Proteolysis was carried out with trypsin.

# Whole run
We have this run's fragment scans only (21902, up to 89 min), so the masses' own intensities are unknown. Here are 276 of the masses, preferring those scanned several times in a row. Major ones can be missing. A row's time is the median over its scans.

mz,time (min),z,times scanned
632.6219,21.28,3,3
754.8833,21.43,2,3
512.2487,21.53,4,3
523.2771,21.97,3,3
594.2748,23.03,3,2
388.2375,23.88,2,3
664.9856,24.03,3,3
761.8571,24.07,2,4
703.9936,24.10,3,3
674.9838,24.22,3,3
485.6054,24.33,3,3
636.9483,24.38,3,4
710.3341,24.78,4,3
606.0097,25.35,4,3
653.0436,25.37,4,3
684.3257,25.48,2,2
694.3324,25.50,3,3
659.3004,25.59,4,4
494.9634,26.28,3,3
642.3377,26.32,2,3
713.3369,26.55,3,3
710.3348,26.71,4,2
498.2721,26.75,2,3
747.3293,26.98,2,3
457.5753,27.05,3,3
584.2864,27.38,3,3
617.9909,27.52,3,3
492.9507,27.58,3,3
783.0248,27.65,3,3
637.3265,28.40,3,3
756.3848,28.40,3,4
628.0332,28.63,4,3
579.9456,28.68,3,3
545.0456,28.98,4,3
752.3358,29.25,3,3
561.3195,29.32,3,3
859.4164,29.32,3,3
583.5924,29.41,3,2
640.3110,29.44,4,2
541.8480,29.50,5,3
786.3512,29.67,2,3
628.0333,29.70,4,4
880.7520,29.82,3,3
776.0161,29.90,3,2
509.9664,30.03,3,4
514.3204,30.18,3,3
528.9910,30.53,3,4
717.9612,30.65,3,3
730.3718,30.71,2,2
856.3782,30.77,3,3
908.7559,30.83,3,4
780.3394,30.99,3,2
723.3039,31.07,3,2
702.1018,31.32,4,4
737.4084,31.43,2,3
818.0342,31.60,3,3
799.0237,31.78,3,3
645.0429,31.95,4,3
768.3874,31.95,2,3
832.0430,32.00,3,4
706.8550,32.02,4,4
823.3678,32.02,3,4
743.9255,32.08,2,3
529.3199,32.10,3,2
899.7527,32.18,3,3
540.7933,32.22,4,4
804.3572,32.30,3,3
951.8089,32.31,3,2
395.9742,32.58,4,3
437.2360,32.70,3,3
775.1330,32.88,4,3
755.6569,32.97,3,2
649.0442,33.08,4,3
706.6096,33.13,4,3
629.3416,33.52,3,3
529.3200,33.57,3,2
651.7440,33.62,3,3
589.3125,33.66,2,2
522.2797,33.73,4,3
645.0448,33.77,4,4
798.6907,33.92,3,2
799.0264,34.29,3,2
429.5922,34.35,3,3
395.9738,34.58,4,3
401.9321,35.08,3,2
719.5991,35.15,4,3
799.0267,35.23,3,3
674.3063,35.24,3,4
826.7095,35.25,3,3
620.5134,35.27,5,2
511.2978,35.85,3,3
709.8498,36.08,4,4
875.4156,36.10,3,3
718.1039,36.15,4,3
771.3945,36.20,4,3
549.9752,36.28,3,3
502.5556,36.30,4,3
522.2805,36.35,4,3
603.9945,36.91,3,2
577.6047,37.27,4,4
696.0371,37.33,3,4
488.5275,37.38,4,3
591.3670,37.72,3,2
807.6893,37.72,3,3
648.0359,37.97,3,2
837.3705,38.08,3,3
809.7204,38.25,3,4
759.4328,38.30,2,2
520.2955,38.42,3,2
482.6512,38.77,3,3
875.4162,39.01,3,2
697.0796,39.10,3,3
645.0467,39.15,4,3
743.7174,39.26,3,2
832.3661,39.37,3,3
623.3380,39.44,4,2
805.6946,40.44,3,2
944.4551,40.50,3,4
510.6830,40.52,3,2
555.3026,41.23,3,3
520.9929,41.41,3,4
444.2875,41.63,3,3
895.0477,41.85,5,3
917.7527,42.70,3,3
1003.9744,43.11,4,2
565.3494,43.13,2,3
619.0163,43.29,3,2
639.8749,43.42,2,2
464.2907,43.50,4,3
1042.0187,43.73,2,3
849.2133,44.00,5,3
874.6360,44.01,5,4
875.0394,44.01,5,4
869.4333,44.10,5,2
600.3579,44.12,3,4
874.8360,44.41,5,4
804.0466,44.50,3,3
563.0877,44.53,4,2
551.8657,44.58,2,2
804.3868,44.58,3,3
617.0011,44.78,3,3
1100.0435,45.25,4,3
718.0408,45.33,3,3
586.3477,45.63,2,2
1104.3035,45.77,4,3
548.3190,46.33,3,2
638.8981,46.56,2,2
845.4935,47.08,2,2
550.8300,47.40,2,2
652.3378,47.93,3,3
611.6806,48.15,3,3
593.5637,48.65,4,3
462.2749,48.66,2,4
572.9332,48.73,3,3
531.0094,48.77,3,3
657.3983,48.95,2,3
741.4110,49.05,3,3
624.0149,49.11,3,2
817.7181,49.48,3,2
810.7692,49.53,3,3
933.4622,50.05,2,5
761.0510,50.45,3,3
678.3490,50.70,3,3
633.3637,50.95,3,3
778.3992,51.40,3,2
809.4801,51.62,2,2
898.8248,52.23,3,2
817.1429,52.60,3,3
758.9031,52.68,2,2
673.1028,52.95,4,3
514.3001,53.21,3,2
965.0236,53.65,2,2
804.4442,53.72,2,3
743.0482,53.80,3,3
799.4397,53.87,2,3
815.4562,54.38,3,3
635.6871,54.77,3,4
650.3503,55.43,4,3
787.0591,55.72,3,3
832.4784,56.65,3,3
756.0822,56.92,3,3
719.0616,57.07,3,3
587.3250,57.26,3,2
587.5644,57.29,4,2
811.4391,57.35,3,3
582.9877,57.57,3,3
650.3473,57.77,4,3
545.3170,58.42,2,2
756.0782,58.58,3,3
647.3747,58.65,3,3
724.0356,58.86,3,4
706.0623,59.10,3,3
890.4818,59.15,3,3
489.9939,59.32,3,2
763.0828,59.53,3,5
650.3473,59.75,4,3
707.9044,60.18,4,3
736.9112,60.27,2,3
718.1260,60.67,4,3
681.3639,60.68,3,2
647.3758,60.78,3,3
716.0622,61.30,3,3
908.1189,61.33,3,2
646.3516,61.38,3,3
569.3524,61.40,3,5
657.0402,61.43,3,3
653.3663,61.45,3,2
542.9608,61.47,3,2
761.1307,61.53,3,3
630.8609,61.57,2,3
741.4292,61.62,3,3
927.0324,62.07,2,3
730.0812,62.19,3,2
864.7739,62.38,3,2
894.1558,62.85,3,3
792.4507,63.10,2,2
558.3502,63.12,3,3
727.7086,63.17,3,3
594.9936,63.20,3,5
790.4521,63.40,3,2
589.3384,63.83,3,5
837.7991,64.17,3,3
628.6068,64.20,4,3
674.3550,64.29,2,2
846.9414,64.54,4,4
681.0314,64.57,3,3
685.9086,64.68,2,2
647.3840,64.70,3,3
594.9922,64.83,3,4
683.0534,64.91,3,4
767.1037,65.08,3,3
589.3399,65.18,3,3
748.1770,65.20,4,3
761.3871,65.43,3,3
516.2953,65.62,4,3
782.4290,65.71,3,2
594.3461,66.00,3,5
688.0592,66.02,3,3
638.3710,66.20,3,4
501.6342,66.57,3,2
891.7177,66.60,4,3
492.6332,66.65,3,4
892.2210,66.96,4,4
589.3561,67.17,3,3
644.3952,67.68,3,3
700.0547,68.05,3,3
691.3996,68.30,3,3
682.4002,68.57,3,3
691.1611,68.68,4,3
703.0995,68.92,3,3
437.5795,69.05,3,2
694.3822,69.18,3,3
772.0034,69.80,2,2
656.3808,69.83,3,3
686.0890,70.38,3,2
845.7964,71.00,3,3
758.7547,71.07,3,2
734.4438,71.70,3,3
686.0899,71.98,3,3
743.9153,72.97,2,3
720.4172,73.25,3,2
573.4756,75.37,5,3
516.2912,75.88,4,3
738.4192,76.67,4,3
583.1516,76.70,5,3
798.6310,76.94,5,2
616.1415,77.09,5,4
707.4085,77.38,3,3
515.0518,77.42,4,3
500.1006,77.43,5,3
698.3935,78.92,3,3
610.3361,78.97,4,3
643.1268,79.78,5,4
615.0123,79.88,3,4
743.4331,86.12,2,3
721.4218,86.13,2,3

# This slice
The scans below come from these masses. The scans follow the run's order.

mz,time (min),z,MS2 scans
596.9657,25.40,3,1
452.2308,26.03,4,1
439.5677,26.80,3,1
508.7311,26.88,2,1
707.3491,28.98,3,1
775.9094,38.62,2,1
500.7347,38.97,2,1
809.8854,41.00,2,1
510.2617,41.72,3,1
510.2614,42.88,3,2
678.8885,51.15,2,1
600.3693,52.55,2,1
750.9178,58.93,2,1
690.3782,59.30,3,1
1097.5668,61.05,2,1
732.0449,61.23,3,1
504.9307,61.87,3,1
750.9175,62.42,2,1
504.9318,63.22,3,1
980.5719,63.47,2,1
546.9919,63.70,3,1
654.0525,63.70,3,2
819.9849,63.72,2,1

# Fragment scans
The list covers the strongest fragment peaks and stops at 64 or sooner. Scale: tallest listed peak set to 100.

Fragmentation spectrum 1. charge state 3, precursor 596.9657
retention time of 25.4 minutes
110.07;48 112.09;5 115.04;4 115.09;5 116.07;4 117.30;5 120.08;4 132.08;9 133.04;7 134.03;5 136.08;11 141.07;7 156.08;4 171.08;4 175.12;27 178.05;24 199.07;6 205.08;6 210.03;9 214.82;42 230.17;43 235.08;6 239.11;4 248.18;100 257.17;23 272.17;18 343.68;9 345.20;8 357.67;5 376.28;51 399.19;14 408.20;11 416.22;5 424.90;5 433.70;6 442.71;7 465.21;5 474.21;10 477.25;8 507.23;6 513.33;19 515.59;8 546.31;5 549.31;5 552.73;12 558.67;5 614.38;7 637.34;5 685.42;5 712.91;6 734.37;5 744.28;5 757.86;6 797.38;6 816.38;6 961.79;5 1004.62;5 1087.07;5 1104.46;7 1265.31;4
Ranking:
1. [TMT6plex]-HN[Ammonia-loss]SYTC[Carbamidomethyl]EATHK[TMT6plex] 55%
Peak labels: 376.28 y1 | 110.07 immonium H | 230.17 intact tag | 257.17 y2²⁺ | 513.33 y2 | 399.19 b5-H2O²⁺ | 552.73 b7²⁺ | 136.08 immonium Y | 408.20 b5²⁺ | 133.04 immonium C(cam) | 614.38 y3 | 1104.46 b7 | 797.38 b5-H2O | 357.67 b4²⁺ | 685.42 y4

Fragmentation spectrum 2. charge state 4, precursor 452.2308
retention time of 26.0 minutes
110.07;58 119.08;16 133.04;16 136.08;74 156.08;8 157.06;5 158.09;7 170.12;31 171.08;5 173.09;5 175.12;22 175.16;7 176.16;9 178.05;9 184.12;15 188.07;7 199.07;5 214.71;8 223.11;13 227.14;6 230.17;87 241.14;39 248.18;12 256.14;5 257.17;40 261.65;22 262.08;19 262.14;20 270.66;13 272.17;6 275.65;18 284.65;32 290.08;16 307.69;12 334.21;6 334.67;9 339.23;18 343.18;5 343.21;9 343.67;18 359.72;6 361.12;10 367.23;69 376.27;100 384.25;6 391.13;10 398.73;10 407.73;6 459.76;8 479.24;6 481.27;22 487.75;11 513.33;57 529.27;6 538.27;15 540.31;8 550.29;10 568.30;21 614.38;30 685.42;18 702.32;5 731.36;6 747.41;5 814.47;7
Ranking:
1. [TMT6plex]-HNSYTC[Carbamidomethyl]EATHK[TMT6plex] 99%
Peak labels: 376.27 y1 | 230.17 intact tag | 136.08 immonium Y | 367.23 b1 | 110.07 immonium H | 513.33 y2 | 257.17 y2²⁺ | 241.14 b2²⁺ | 284.65 b3²⁺ | 614.38 y3 | 481.27 b2 | 568.30 b3 | 262.08 int(TC[Carbamidomethyl]) | 275.65 b3-H2O²⁺ | 685.42 y4 | 339.23 a1 | 290.08 int(C[Carbamidomethyl]E) | 133.04 immonium C(cam) | 184.12 b1²⁺ | 538.27 y7²⁺ | 307.69 y3²⁺ | 487.75 y6²⁺ | 398.73 y5-H2O²⁺ | 391.13 int(TC[Carbamidomethyl]E) | 550.29 b3-H2O | 361.12 int(C[Carbamidomethyl]EA) | 343.21 y4²⁺ | 540.31 a3 | 407.73 y5²⁺ | 731.36 b4 | 479.24 y6-NH3²⁺ | 529.27 y7-H2O²⁺ | 334.21 y4-H2O²⁺ | 173.09 int(AT)

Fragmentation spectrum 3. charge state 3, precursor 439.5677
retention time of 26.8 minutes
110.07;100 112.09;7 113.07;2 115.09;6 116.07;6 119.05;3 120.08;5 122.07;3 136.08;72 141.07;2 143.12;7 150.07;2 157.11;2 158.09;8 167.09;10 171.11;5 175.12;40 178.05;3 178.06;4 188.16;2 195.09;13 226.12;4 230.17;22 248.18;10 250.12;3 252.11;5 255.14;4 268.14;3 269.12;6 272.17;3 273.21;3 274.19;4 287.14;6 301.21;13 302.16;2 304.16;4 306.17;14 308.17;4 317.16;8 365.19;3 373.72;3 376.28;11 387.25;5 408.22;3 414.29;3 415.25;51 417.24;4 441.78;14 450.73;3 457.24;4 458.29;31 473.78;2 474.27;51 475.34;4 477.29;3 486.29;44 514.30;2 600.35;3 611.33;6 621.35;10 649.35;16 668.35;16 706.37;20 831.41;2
Ranking:
1. [TMT6plex]-ANAYGHGIER 99%
Peak labels: 110.07 immonium H | 136.08 immonium Y | 474.27 y4 | 415.25 b2 | 486.29 b3 | 175.12 y1 | 458.29 a3 | 230.17 intact tag | 706.37 b5 | 649.35 b4 | 668.35 y6 | 306.17 y5²⁺ | 195.09 int(GH) | 301.21 b1 | 621.35 a4 | 167.09 int(GH-CO) | 158.09 y1-NH3 | 143.12 int(GI-CO) | 112.09 immonium R-NH3 | 287.14 y2-NH3 | 611.33 y5 | 252.11 int(GHG) | 387.25 a2 | 171.11 int(GI) | 417.24 y3 | 304.16 y2 | 457.24 y4-NH3 | 308.17 int(HGI) | 450.73 b7²⁺ | 273.21 a1 | 365.19 int(GHGI) | 831.41 y7 | 157.11 y1-H2O

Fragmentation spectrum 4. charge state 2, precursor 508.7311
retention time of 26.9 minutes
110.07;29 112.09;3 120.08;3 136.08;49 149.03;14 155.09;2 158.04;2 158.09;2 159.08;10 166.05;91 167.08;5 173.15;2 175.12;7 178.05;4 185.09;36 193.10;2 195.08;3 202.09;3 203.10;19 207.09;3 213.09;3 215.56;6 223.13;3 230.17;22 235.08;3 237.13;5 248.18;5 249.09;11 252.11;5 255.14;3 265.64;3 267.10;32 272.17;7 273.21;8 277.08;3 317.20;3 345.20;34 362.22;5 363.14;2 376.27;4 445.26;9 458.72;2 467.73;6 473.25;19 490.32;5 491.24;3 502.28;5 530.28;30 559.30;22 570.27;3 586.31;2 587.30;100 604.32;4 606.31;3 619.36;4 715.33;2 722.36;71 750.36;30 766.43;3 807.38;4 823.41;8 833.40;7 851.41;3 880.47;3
Ranking:
1. [TMT6plex]-DQGGYTM[Oxidation] 99%
Peak labels: 587.30 b4 | 166.05 y1 | 722.36 a5 | 136.08 immonium Y | 345.20 b1 | 267.10 y2 | 530.28 b3 | 750.36 b5 | 559.30 a4 | 230.17 intact tag | 473.25 b2 | 203.10 y2-CH4SO | 249.09 y2-H2O | 445.26 a2 | 823.41 a6 | 833.40 b6-H2O | 502.28 a3 | 317.20 a1 | 851.41 b6 | 570.27 b4-NH3

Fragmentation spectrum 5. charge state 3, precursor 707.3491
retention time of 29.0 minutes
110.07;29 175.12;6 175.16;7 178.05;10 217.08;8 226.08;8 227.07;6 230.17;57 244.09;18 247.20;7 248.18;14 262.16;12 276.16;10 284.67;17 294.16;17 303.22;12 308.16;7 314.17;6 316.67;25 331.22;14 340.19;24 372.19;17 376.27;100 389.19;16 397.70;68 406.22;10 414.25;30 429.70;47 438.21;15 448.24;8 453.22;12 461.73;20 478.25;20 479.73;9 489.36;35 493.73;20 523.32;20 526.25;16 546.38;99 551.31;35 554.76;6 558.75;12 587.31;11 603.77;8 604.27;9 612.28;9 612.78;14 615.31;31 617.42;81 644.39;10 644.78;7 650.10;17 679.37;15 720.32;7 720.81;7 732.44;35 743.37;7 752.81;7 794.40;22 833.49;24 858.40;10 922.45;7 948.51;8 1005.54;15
Ranking:
1. [TMT6plex]-TM[Oxidation]HQDQEGDTDAGLK[TMT6plex] 99%
Peak labels: 376.27 y1 | 546.38 y3 | 617.42 y4 | 230.17 intact tag | 429.70 b5²⁺ | 551.31 b3-CH4SO | 489.36 y2 | 732.44 y5 | 615.31 b3 | 414.25 b2-CH4SO | 110.07 immonium H | 833.49 y6 | 794.40 b5-CH4SO | 493.73 b6²⁺ | 478.25 b2 | 244.09 int(QD) | 372.19 b4²⁺ | 679.37 b4-CH4SO | 1005.54 y8 | 331.22 b1 | 303.22 a1 | 587.31 a3 | 858.40 b5 | 217.08 int(DT) | 948.51 y7 | 743.37 b4 | 308.16 b3²⁺ | 922.45 b6-CH4SO

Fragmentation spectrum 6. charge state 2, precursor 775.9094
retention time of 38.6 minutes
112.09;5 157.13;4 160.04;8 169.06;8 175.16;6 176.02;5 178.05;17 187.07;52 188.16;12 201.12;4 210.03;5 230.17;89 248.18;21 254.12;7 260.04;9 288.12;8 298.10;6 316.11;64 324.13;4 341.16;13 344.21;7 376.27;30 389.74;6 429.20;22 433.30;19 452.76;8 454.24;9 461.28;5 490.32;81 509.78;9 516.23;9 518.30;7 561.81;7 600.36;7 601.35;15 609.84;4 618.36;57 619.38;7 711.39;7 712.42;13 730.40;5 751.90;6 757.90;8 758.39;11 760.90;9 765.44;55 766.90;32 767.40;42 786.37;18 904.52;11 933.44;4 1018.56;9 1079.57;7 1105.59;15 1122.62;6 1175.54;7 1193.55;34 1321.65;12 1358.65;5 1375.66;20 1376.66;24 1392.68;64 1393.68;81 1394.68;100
Ranking:
1. [Acetyl]-SGELSNRFQGGK[TMT6plex] 99%
Peak labels: 230.17 intact tag | 490.32 y3 | 316.11 b3 | 618.36 y9²⁺ | 765.44 y5 | 187.07 b2 | 767.40 precursor-NH3²⁺ | 766.90 precursor-H2O²⁺ | 376.27 y1 | 429.20 b4 | 433.30 y2 | 786.37 b7 | 601.35 y4-NH3 | 1105.59 y8-NH3 | 904.52 y6-NH3 | 516.23 b5 | 1018.56 y7-NH3 | 509.78 y7-NH3²⁺ | 288.12 a3 | 169.06 b2-H2O | 452.76 y6-NH3²⁺ | 561.81 y8²⁺ | 600.36 y4-H2O | 1175.54 b11 | 711.39 y11²⁺ | 518.30 y7²⁺ | 1122.62 y8 | 298.10 b3-H2O | 461.28 y6²⁺ | 112.09 immonium R-NH3 | 933.44 b8 | 201.12 int(LS) | 609.84 y9-NH3²⁺

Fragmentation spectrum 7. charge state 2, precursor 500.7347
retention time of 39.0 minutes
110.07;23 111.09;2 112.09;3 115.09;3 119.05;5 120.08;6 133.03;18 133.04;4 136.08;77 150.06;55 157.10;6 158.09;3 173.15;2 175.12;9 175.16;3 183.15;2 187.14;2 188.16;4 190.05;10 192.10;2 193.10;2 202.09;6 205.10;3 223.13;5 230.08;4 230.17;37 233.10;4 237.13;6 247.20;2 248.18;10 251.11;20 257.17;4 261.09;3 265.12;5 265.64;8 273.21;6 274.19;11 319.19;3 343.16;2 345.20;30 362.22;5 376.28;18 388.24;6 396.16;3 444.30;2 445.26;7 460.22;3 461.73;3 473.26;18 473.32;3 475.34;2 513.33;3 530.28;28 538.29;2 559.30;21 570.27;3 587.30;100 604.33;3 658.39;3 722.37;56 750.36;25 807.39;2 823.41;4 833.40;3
Relative to scan 4, this peptide measures about 15.99 Da lighter. Shared peaks include scan 4's b1, b2, b3, b4 and b5. Moved by the same mass: that scan's y1 to 150.06, y2 to 251.11.
Ranking:
1. [TMT6plex]-DQGGYTM 99%
Peak labels: 587.30 b4 | 136.08 immonium Y | 722.37 a5 | 150.06 y1 | 230.17 intact tag | 345.20 b1 | 530.28 b3 | 750.36 b5 | 559.30 a4 | 251.11 y2 | 473.26 b2 | 445.26 a2 | 265.12 int(YT) | 233.10 y2-H2O | 833.40 b6-H2O | 396.16 y3-H2O | 570.27 b4-NH3

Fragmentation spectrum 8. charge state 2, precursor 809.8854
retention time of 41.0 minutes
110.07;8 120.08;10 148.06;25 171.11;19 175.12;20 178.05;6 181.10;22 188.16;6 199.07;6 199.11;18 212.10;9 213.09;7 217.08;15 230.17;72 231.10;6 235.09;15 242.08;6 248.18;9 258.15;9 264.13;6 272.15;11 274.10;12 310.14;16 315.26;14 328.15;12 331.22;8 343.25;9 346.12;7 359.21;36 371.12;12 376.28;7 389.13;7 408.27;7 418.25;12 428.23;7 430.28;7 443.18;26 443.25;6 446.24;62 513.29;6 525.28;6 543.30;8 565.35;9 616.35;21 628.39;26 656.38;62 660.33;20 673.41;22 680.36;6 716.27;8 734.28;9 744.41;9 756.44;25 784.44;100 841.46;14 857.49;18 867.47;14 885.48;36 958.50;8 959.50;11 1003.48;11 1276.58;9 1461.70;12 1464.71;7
Ranking:
1. [TMT6plex]-ESPLQTPTEDGSE 99%
Peak labels: 784.44 b5 | 230.17 intact tag | 656.38 b4 | 446.24 b2 | 359.21 b1 | 885.48 b6 | 443.18 int(PTED) | 628.39 a4 | 756.44 a5 | 148.06 y1 | 181.10 int(TP-H2O) | 171.11 int(TP-CO) | 199.11 int(TP) | 857.49 a6 | 310.14 int(PTE-H2O) | 235.09 y2 | 217.08 y2-H2O | 867.47 b6-H2O | 274.10 y3-H2O | 328.15 int(PTE) | 418.25 a2 | 734.28 y7 | 331.22 a1 | 543.30 b3 | 716.27 y7-H2O | 213.09 int(TE-H2O) | 389.13 y4-H2O | 346.12 int(TED) | 428.23 b2-H2O | 231.10 int(TE) | 525.28 b3-H2O

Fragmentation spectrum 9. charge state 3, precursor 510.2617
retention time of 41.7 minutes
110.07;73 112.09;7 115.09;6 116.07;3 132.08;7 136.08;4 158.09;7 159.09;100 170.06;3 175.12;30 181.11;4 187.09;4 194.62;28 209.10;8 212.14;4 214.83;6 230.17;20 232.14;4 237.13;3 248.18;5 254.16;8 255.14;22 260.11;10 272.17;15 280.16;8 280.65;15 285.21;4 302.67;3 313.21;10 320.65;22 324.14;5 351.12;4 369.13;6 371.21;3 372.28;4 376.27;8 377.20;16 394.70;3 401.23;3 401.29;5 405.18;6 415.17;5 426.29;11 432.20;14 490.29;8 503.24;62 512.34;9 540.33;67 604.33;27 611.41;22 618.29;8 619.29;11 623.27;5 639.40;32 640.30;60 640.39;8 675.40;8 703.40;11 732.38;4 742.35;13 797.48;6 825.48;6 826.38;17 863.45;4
Ranking:
1. [TMT6plex]-M[Oxidation]LNVWHAC[Carbamidomethyl]PR 99%
Peak labels: 159.09 immonium W | 110.07 immonium H | 540.33 b3-CH4SO | 503.24 y4 | 640.30 y5 | 639.40 b4-CH4SO | 175.12 y1 | 604.33 b3 | 320.65 y5²⁺ | 255.14 y2-NH3 | 230.17 intact tag | 826.38 y6 | 377.20 b1 | 272.17 y2 | 432.20 y3 | 426.29 b2-CH4SO | 703.40 b4 | 209.10 int(HA) | 490.29 b2 | 675.40 a4 | 254.16 y2-H2O | 112.09 immonium R-NH3 | 158.09 y1-NH3 | 825.48 b5-CH4SO | 369.13 int(HAC[Carbamidomethyl]) | 405.18 y6-NH3²⁺ | 415.17 y3-NH3 | 623.27 y5-NH3 | 324.14 int(WH) | 181.11 int(HA-CO)

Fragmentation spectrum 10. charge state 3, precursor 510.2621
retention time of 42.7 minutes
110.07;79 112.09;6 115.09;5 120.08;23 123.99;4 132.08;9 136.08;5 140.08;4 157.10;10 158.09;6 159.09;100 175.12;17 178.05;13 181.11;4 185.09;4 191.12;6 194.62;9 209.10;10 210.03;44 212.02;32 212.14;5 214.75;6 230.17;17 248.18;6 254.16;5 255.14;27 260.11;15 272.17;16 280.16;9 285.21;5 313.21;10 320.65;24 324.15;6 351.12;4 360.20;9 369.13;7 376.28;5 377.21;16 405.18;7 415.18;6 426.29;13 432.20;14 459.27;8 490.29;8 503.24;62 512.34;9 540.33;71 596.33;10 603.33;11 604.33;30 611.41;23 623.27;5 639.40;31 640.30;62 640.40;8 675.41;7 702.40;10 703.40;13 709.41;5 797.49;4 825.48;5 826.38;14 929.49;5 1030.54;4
Same precursor as scan 9. Recurring here: that scan's b4, y1, y2, y3, y4, y5, y5²⁺ and y6.
Ranking:
1. [TMT6plex]-M[Oxidation]LNVWHAC[Carbamidomethyl]PR 99%
Peak labels: 159.09 immonium W | 110.07 immonium H | 540.33 b3-CH4SO | 503.24 y4 | 640.30 y5 | 639.40 b4-CH4SO | 604.33 b3 | 255.14 y2-NH3 | 320.65 y5²⁺ | 175.12 y1 | 230.17 intact tag | 377.21 b1 | 272.17 y2 | 826.38 y6 | 432.20 y3 | 426.29 b2-CH4SO | 703.40 b4 | 209.10 int(HA) | 490.29 b2 | 405.18 y6-NH3²⁺ | 369.13 int(HAC[Carbamidomethyl]) | 675.41 a4 | 415.18 y3-NH3 | 324.15 int(WH) | 112.09 immonium R-NH3 | 158.09 y1-NH3 | 825.48 b5-CH4SO | 623.27 y5-NH3 | 254.16 y2-H2O | 181.11 int(HA-CO)

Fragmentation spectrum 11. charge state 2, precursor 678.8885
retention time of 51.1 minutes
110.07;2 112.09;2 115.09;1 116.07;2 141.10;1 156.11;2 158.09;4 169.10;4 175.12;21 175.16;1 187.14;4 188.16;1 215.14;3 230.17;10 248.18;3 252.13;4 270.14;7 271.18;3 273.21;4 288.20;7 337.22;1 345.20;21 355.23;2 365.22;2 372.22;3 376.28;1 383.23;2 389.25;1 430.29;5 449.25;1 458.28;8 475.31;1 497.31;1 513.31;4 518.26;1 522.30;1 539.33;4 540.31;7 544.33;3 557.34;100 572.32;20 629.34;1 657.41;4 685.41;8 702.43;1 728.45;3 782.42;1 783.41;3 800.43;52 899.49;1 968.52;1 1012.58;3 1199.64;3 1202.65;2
Ranking:
1. [TMT6plex]-DLNIDPATLR 99%
Peak labels: 557.34 y5 | 800.43 b5 | 175.12 y1 | 345.20 b1 | 572.32 b3 | 230.17 intact tag | 458.28 b2 | 685.41 b4 | 540.31 y5-NH3 | 270.14 int(PAT) | 288.20 y2 | 430.29 a2 | 657.41 a4 | 252.13 int(PAT-H2O) | 187.14 int(TL-CO) | 158.09 y1-NH3 | 169.10 int(PA) | 539.33 y5-H2O | 271.18 y2-NH3 | 1012.58 y9 | 783.41 b5-NH3 | 215.14 int(TL) | 544.33 a3 | 372.22 y3-NH3 | 383.23 int(PATL) | 112.09 immonium R-NH3 | 141.10 int(PA-CO) | 968.52 b7 | 782.42 b5-H2O | 899.49 y8 | 389.25 y3

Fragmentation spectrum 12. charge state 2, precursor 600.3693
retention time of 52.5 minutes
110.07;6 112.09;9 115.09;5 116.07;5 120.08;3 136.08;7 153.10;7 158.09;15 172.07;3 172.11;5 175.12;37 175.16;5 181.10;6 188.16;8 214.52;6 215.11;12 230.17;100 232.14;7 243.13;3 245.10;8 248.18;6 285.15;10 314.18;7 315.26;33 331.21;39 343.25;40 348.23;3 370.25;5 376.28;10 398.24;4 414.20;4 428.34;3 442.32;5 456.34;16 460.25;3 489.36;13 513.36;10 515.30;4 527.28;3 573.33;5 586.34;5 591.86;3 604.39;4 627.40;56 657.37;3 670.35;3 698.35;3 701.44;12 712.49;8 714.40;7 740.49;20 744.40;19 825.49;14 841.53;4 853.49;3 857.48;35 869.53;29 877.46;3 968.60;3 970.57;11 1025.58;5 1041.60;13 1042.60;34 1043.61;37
Ranking:
1. [TMT6plex]-ILGNIEVGR 99%
Peak labels: 230.17 intact tag | 627.40 b4 | 343.25 b1 | 331.21 y3 | 175.12 y1 | 857.48 y8 | 315.26 a1 | 869.53 b6 | 740.49 b5 | 744.40 y7 | 456.34 b2 | 158.09 y1-NH3 | 215.11 y2-NH3 | 285.15 int(LGN) | 513.36 b3 | 112.09 immonium R-NH3 | 712.49 a5 | 232.14 y2 | 314.18 y3-NH3 | 573.33 y5 | 841.53 a6 | 398.24 int(LGNI) | 414.20 int(GNIE) | 670.35 y6-NH3 | 968.60 b7 | 460.25 y4 | 591.86 precursor-NH3²⁺ | 243.13 int(IE) | 172.07 int(GN) | 428.34 a2
Likely interfering peptide: [TMT6plex]-DIGAQYIIIGHSER, 3+, precursor 601.00. Ions: 515.30 b3 | 586.34 b4 | 698.35 y6 | 714.40 b5 | 877.46 b6

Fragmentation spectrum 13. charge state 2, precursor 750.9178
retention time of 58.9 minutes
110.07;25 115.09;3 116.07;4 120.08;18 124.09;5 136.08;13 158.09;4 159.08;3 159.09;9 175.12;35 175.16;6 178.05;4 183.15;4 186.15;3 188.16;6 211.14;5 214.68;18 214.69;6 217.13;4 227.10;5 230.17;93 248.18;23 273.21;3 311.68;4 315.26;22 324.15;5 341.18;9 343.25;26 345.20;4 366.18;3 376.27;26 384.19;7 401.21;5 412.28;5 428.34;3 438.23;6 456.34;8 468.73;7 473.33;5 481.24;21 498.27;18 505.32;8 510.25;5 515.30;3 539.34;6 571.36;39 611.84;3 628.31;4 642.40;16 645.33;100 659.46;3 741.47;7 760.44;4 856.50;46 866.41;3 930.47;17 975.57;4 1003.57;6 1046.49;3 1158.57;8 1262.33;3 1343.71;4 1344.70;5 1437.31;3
Ranking:
1. [TMT6plex]-ILDAVDFPPER 99%
Peak labels: 645.33 y5 | 230.17 intact tag | 856.50 b6 | 571.36 b3 | 175.12 y1 | 343.25 b1 | 315.26 a1 | 481.24 y4-NH3 | 498.27 y4 | 120.08 immonium F | 930.47 y8 | 642.40 b4 | 1158.57 y10 | 456.34 b2 | 741.47 b5 | 384.19 y3-NH3 | 1003.57 b7 | 324.15 int(PPE) | 401.21 y3 | 227.10 int(PE) | 158.09 y1-NH3 | 628.31 y5-NH3 | 975.57 a7 | 428.34 a2

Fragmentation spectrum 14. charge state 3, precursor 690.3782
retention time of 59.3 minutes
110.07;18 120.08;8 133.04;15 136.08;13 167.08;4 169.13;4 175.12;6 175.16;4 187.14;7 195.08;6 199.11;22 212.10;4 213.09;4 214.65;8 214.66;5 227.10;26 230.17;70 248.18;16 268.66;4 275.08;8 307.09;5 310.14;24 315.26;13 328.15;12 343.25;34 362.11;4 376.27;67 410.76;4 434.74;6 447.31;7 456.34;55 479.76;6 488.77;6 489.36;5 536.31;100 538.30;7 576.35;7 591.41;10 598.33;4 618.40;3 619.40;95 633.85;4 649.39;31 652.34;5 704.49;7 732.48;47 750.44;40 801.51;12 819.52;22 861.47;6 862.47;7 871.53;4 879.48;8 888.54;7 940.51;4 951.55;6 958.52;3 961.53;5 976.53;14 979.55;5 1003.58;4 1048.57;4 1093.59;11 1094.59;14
Ranking:
1. [TMT6plex]-ILYISC[Carbamidomethyl]NPETLC[Carbamidomethyl]K[TMT6plex] 99%
Peak labels: 536.31 y2 | 619.40 b3 | 230.17 intact tag | 376.27 y1 | 456.34 b2 | 732.48 b4 | 750.44 y4 | 343.25 b1 | 649.39 y3 | 227.10 int(PE) | 310.14 int(PET-H2O) | 819.52 b5 | 199.11 int(PE-CO) | 133.04 immonium C(cam) | 1094.59 b7 isotope | 976.53 y6 | 136.08 immonium Y | 315.26 a1 | 801.51 b5-H2O | 328.15 int(PET) | 1093.59 b7 | 591.41 a3 | 879.48 y5 | 275.08 int(C[Carbamidomethyl]N) | 704.49 a4 | 862.47 y5-H2O isotope | 488.77 y6²⁺ | 479.76 y6-H2O²⁺ | 861.47 y5-H2O | 951.55 a6 | 979.55 b6 | 961.53 b6-H2O | 362.11 int(SC[Carbamidomethyl]N) | 268.66 y2²⁺ | 212.10 int(NP) | 958.52 y6-H2O

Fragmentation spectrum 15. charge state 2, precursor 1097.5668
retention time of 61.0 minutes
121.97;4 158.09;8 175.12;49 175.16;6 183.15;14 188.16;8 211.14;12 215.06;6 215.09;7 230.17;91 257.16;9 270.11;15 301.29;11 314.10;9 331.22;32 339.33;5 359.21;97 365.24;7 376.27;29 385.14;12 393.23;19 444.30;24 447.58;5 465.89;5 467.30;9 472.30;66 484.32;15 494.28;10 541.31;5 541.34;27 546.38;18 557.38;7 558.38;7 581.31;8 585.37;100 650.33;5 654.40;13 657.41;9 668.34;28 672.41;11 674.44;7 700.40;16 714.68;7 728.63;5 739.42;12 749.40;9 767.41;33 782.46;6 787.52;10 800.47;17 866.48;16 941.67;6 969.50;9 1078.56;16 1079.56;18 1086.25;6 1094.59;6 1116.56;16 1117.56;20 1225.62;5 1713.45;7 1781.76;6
Ranking:
1. [TMT6plex]-ELLSQYDFPGDDTPIVR 99%
Peak labels: 585.37 b3 | 359.21 b1 | 230.17 intact tag | 472.30 b2 | 175.12 y1 | 331.22 a1 | 444.30 a2 | 1117.56 y10 isotope | 1079.56 b7 isotope | 800.47 b5 | 1078.56 b7 | 700.40 y6 | 1116.56 y10 | 484.32 y4 | 270.11 int(PGD) | 183.15 int(PI-CO) | 654.40 b4-H2O | 385.14 int(PGDD) | 211.14 int(PI) | 672.41 b4 | 257.16 y2-NH3 | 467.30 y4-NH3 | 969.50 y9 | 158.09 y1-NH3 | 557.38 a3 | 782.46 b5-H2O | 1225.62 b8

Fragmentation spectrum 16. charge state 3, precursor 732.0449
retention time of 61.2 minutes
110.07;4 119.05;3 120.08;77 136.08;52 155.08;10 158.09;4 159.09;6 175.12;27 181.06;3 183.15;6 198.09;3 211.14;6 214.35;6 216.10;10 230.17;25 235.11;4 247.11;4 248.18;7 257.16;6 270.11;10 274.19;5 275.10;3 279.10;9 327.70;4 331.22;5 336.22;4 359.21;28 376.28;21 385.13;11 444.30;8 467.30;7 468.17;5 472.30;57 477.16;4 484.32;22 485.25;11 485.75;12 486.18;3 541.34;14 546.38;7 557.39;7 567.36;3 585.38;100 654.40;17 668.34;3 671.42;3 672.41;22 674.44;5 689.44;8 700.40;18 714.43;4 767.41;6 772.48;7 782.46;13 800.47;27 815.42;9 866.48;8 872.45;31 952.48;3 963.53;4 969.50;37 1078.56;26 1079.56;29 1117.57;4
Same neutral mass as scan 15, in a different charge state and at about the same time. Recurring here: scan 15's b3, b4, b5, b7, y1, y4, y6 and y9.
Ranking:
1. [TMT6plex]-ELLSQYDFPGDDTPIVR 99%
Peak labels: 585.38 b3 | 120.08 immonium F | 472.30 b2 | 136.08 immonium Y | 969.50 y9 | 872.45 y8 | 1079.56 b7 isotope | 359.21 b1 | 800.47 b5 | 175.12 y1 | 1078.56 b7 | 230.17 intact tag | 484.32 y4 | 672.41 b4 | 700.40 y6 | 654.40 b4-H2O | 782.46 b5-H2O | 485.75 y9²⁺ isotope | 485.25 y9²⁺ | 385.13 int(PGDD) | 270.11 int(PGD) | 216.10 int(SQ) | 155.08 int(PG) | 815.42 y7 | 279.10 int(YD) | 444.30 a2 | 557.39 a3 | 467.30 y4-NH3 | 772.48 a5 | 211.14 int(PI) | 183.15 int(PI-CO) | 257.16 y2-NH3 | 331.22 a1 | 274.19 y2 | 963.53 b6 | 158.09 y1-NH3 | 486.18 int(PGDDT) | 198.09 int(SQ-H2O)

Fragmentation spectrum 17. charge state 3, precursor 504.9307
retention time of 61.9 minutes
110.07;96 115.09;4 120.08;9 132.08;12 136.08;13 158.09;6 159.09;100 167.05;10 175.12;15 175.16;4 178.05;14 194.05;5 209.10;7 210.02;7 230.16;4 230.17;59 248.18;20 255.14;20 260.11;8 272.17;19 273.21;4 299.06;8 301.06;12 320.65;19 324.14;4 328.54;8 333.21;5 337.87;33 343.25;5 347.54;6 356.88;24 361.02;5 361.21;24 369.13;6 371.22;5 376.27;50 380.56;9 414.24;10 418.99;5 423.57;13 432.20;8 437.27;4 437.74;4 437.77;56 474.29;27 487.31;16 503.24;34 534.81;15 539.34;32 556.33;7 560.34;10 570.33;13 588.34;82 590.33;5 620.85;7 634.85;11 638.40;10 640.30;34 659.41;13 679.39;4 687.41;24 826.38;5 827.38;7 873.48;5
Relative to scan 9, this peptide measures about 15.99 Da lighter. Shared peaks include that scan's y1, y2, y3, y4, y5, y5²⁺ and y6. Moved by the same mass: scan 9's b1 to 361.21, b2 to 474.29, b3 to 588.34, b4 to 687.41.
Ranking:
1. [TMT6plex]-MLNVWHAC[Carbamidomethyl]PR 99%
Peak labels: 159.09 immonium W | 110.07 immonium H | 588.34 b3 | 230.17 intact tag | 640.30 y5 | 503.24 y4 | 474.29 b2 | 361.21 b1 | 687.41 b4 | 255.14 y2-NH3 | 320.65 y5²⁺ | 272.17 y2 | 175.12 y1 | 659.41 a4 | 570.33 b3-H2O | 560.34 a3 | 432.20 y3 | 209.10 int(HA) | 158.09 y1-NH3 | 369.13 int(HAC[Carbamidomethyl]) | 826.38 y6 | 873.48 b5 | 333.21 a1 | 324.14 int(WH)

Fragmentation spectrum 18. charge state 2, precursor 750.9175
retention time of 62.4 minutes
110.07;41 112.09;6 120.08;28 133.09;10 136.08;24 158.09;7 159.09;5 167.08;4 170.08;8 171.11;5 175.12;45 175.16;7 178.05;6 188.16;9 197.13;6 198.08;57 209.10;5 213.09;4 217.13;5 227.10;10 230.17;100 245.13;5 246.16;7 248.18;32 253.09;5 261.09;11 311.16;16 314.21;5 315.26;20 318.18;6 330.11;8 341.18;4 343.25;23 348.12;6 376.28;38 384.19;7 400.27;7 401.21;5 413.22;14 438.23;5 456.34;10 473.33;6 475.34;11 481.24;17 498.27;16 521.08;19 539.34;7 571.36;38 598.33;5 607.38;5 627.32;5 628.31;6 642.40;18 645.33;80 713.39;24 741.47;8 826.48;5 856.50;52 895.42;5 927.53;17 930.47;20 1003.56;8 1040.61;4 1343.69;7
Same precursor as scan 13, but 3 min later. The peaks in common include scan 13's b5, b6, b7, y1, y3, y4, y5 and y8.
Ranking:
1. [TMT6plex]-ILDAVDFPPER 99%
Peak labels: 230.17 intact tag | 645.33 y5 | 856.50 b6 | 175.12 y1 | 571.36 b3 | 120.08 immonium F | 343.25 b1 | 315.26 a1 | 930.47 y8 | 642.40 b4 | 481.24 y4-NH3 | 498.27 y4 | 456.34 b2 | 227.10 int(PE) | 1003.56 b7 | 741.47 b5 | 158.09 y1-NH3 | 384.19 y3-NH3 | 628.31 y5-NH3 | 112.09 immonium R-NH3 | 627.32 y5-H2O | 401.21 y3 | 217.13 int(FP-CO) | 171.11 int(AV) | 245.13 int(FP)

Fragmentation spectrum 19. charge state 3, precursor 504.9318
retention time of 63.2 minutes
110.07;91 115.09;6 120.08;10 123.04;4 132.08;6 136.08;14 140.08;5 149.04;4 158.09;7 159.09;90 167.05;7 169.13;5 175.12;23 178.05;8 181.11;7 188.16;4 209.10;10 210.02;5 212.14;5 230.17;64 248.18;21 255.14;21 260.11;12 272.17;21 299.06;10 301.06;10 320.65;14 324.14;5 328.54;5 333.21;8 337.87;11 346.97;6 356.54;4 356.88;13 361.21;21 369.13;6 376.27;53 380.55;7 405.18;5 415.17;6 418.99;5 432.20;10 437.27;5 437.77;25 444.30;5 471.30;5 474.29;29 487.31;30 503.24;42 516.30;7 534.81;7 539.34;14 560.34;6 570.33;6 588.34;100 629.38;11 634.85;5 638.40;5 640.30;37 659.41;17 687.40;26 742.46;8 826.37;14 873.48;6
Same precursor as scan 17. The peaks in common include that scan's b5, y1, y2, y3, y4, y5, y5²⁺ and y6.
Ranking:
1. [TMT6plex]-MLNVWHAC[Carbamidomethyl]PR 99%
Peak labels: 588.34 b3 | 110.07 immonium H | 159.09 immonium W | 230.17 intact tag | 503.24 y4 | 640.30 y5 | 474.29 b2 | 687.40 b4 | 175.12 y1 | 361.21 b1 | 255.14 y2-NH3 | 272.17 y2 | 659.41 a4 | 320.65 y5²⁺ | 826.37 y6 | 209.10 int(HA) | 432.20 y3 | 333.21 a1 | 181.11 int(HA-CO) | 158.09 y1-NH3 | 415.17 y3-NH3 | 369.13 int(HAC[Carbamidomethyl]) | 560.34 a3 | 570.33 b3-H2O | 873.48 b5 | 324.14 int(WH) | 405.18 y6-NH3²⁺

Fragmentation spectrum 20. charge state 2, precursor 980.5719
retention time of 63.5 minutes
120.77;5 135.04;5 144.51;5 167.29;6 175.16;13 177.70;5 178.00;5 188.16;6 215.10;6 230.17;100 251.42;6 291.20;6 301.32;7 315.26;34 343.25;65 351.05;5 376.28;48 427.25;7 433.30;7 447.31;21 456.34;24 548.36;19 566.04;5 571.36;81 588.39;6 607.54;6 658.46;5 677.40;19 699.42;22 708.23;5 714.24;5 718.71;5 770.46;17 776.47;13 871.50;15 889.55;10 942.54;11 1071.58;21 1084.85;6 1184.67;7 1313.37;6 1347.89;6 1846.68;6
Ranking:
1. [TMT6plex]-LIDQATAEIVETAK[TMT6plex] 99%
Peak labels: 230.17 intact tag | 571.36 b3 | 343.25 b1 | 376.28 y1 | 315.26 a1 | 456.34 b2 | 699.42 b4 | 1071.58 b8 | 447.31 y2 | 548.36 y3 | 677.40 y4 | 770.46 b5 | 871.50 b6 | 776.47 y5 | 942.54 b7 | 889.55 y6 | 1184.67 b9

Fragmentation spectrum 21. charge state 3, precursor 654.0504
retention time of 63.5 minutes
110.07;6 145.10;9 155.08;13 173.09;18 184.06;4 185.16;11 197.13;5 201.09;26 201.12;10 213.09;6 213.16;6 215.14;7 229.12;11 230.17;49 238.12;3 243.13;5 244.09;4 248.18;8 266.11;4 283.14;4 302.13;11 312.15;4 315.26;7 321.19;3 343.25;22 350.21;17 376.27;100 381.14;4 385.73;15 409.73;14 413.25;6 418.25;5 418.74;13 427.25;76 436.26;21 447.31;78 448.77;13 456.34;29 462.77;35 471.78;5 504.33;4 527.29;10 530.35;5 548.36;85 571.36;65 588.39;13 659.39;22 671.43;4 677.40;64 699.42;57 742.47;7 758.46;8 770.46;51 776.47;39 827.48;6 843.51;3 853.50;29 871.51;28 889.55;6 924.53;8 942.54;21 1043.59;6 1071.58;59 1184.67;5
The same neutral mass as scan 20, at another charge and at about the same time. Shared peaks include that scan's b8, b9, y1, y2, y3, y4, y5 and y6.
Ranking:
1. [TMT6plex]-LIDQATAEIVETAK[TMT6plex] 99%
Peak labels: 376.27 y1 | 548.36 y3 | 447.31 y2 | 571.36 b3 | 677.40 y4 | 1071.58 b8 | 699.42 b4 | 770.46 b5 | 230.17 intact tag | 776.47 y5 | 853.50 b6-H2O | 456.34 b2 | 871.51 b6 | 201.09 int(AE) | 343.25 b1 | 659.39 y4-H2O | 942.54 b7 | 173.09 int(AT) | 155.08 int(AT-H2O) | 229.12 int(ID) | 185.16 int(IV-CO) | 302.13 int(TAE) | 201.12 int(ID-CO) | 145.10 int(AT-CO) | 758.46 y5-H2O | 924.53 b7-H2O | 215.14 int(EI-CO) | 315.26 a1 | 742.47 a5 | 1043.59 a8 | 213.16 int(IV) | 889.55 y6 | 1184.67 b9 | 530.35 y3-H2O | 243.13 int(EI) | 671.43 a4 | 244.09 int(DQ) | 843.51 a6

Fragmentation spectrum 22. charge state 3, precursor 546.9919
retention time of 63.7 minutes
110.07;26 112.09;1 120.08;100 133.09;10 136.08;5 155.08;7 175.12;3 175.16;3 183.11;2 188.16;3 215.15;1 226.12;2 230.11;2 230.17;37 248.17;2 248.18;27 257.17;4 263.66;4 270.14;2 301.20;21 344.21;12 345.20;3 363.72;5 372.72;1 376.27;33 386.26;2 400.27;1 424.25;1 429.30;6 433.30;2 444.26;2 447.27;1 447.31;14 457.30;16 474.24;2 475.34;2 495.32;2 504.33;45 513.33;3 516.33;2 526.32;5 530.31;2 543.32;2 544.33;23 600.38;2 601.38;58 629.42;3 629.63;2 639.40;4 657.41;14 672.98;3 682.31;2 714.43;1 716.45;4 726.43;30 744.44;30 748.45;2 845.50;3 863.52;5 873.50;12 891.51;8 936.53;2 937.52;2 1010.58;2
Ranking:
1. [TMT6plex]-NISLSFFPGAK[TMT6plex] 99%
Peak labels: 120.08 immonium F | 601.38 y4 | 504.33 y3 | 230.17 intact tag | 376.27 y1 | 726.43 b5-H2O | 744.44 b5 | 544.33 b3 | 301.20 y4²⁺ | 457.30 b2 | 657.41 b4 | 447.31 y2 | 344.21 b1 | 873.50 b6-H2O | 891.51 b6 | 155.08 int(PG) | 429.30 a2 | 863.52 a6 | 526.32 b3-H2O | 639.40 b4-H2O | 716.45 a5 | 629.42 a4 | 226.12 int(PGA) | 748.45 y5 | 516.33 a3

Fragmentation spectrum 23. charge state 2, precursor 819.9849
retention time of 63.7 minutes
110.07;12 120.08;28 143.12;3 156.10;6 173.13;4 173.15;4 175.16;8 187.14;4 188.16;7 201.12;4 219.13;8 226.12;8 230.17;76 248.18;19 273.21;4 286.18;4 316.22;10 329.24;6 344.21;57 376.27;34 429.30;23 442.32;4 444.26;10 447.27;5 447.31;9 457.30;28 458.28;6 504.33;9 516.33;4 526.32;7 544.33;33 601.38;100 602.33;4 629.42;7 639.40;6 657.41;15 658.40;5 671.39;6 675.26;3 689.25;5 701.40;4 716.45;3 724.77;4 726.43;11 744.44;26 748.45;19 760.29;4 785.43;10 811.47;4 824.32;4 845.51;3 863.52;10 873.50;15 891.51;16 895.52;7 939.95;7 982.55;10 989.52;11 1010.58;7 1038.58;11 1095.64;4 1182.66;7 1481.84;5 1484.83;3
Same neutral mass as scan 22, in a different charge state and at about the same time. Recurring here: that scan's b4, b5, b6, y1, y2, y3, y4 and y5.
Ranking:
1. [TMT6plex]-NISLSFFPGAK[TMT6plex] 99%
Peak labels: 601.38 y4 | 230.17 intact tag | 344.21 b1 | 376.27 y1 | 544.33 b3 | 120.08 immonium F | 457.30 b2 | 744.44 b5 | 429.30 a2 | 748.45 y5 | 891.51 b6 | 873.50 b6-H2O | 657.41 b4 | 1038.58 b7 | 726.43 b5-H2O | 863.52 a6 | 982.55 y7 | 316.22 a1 | 504.33 y3 | 447.31 y2 | 226.12 int(PGA) | 526.32 b3-H2O | 629.42 a4 | 1010.58 a7 | 1182.66 y9 | 895.52 y6 | 639.40 b4-H2O | 173.13 int(IS-CO) | 811.47 precursor-NH3²⁺ | 516.33 a3 | 1095.64 y8 | 201.12 int(IS) | 716.45 a5

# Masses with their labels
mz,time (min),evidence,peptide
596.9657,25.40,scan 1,[TMT6plex]-HN[Ammonia-loss]SYTC[Carbamidomethyl]EATHK[TMT6plex] (uncertain)
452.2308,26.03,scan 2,[TMT6plex]-HNSYTC[Carbamidomethyl]EATHK[TMT6plex]
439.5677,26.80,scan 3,[TMT6plex]-ANAYGHGIER
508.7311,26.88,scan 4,[TMT6plex]-DQGGYTM[Oxidation]
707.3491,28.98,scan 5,[TMT6plex]-TM[Oxidation]HQDQEGDTDAGLK[TMT6plex]
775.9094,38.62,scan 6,[Acetyl]-SGELSNRFQGGK[TMT6plex]
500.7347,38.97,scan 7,[TMT6plex]-DQGGYTM
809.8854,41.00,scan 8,[TMT6plex]-ESPLQTPTEDGSE
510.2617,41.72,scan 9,[TMT6plex]-M[Oxidation]LNVWHAC[Carbamidomethyl]PR
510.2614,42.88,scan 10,[TMT6plex]-M[Oxidation]LNVWHAC[Carbamidomethyl]PR
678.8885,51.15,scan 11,[TMT6plex]-DLNIDPATLR
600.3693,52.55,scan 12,[TMT6plex]-ILGNIEVGR
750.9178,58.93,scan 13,[TMT6plex]-ILDAVDFPPER
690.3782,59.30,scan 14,[TMT6plex]-ILYISC[Carbamidomethyl]NPETLC[Carbamidomethyl]K[TMT6plex]
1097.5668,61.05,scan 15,[TMT6plex]-ELLSQYDFPGDDTPIVR
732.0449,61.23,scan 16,[TMT6plex]-ELLSQYDFPGDDTPIVR
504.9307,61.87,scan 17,[TMT6plex]-MLNVWHAC[Carbamidomethyl]PR
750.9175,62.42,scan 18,[TMT6plex]-ILDAVDFPPER
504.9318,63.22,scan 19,[TMT6plex]-MLNVWHAC[Carbamidomethyl]PR
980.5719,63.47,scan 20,[TMT6plex]-LIDQATAEIVETAK[TMT6plex]
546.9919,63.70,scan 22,[TMT6plex]-NISLSFFPGAK[TMT6plex]
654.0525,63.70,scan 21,[TMT6plex]-LIDQATAEIVETAK[TMT6plex]
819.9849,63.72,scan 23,[TMT6plex]-NISLSFFPGAK[TMT6plex]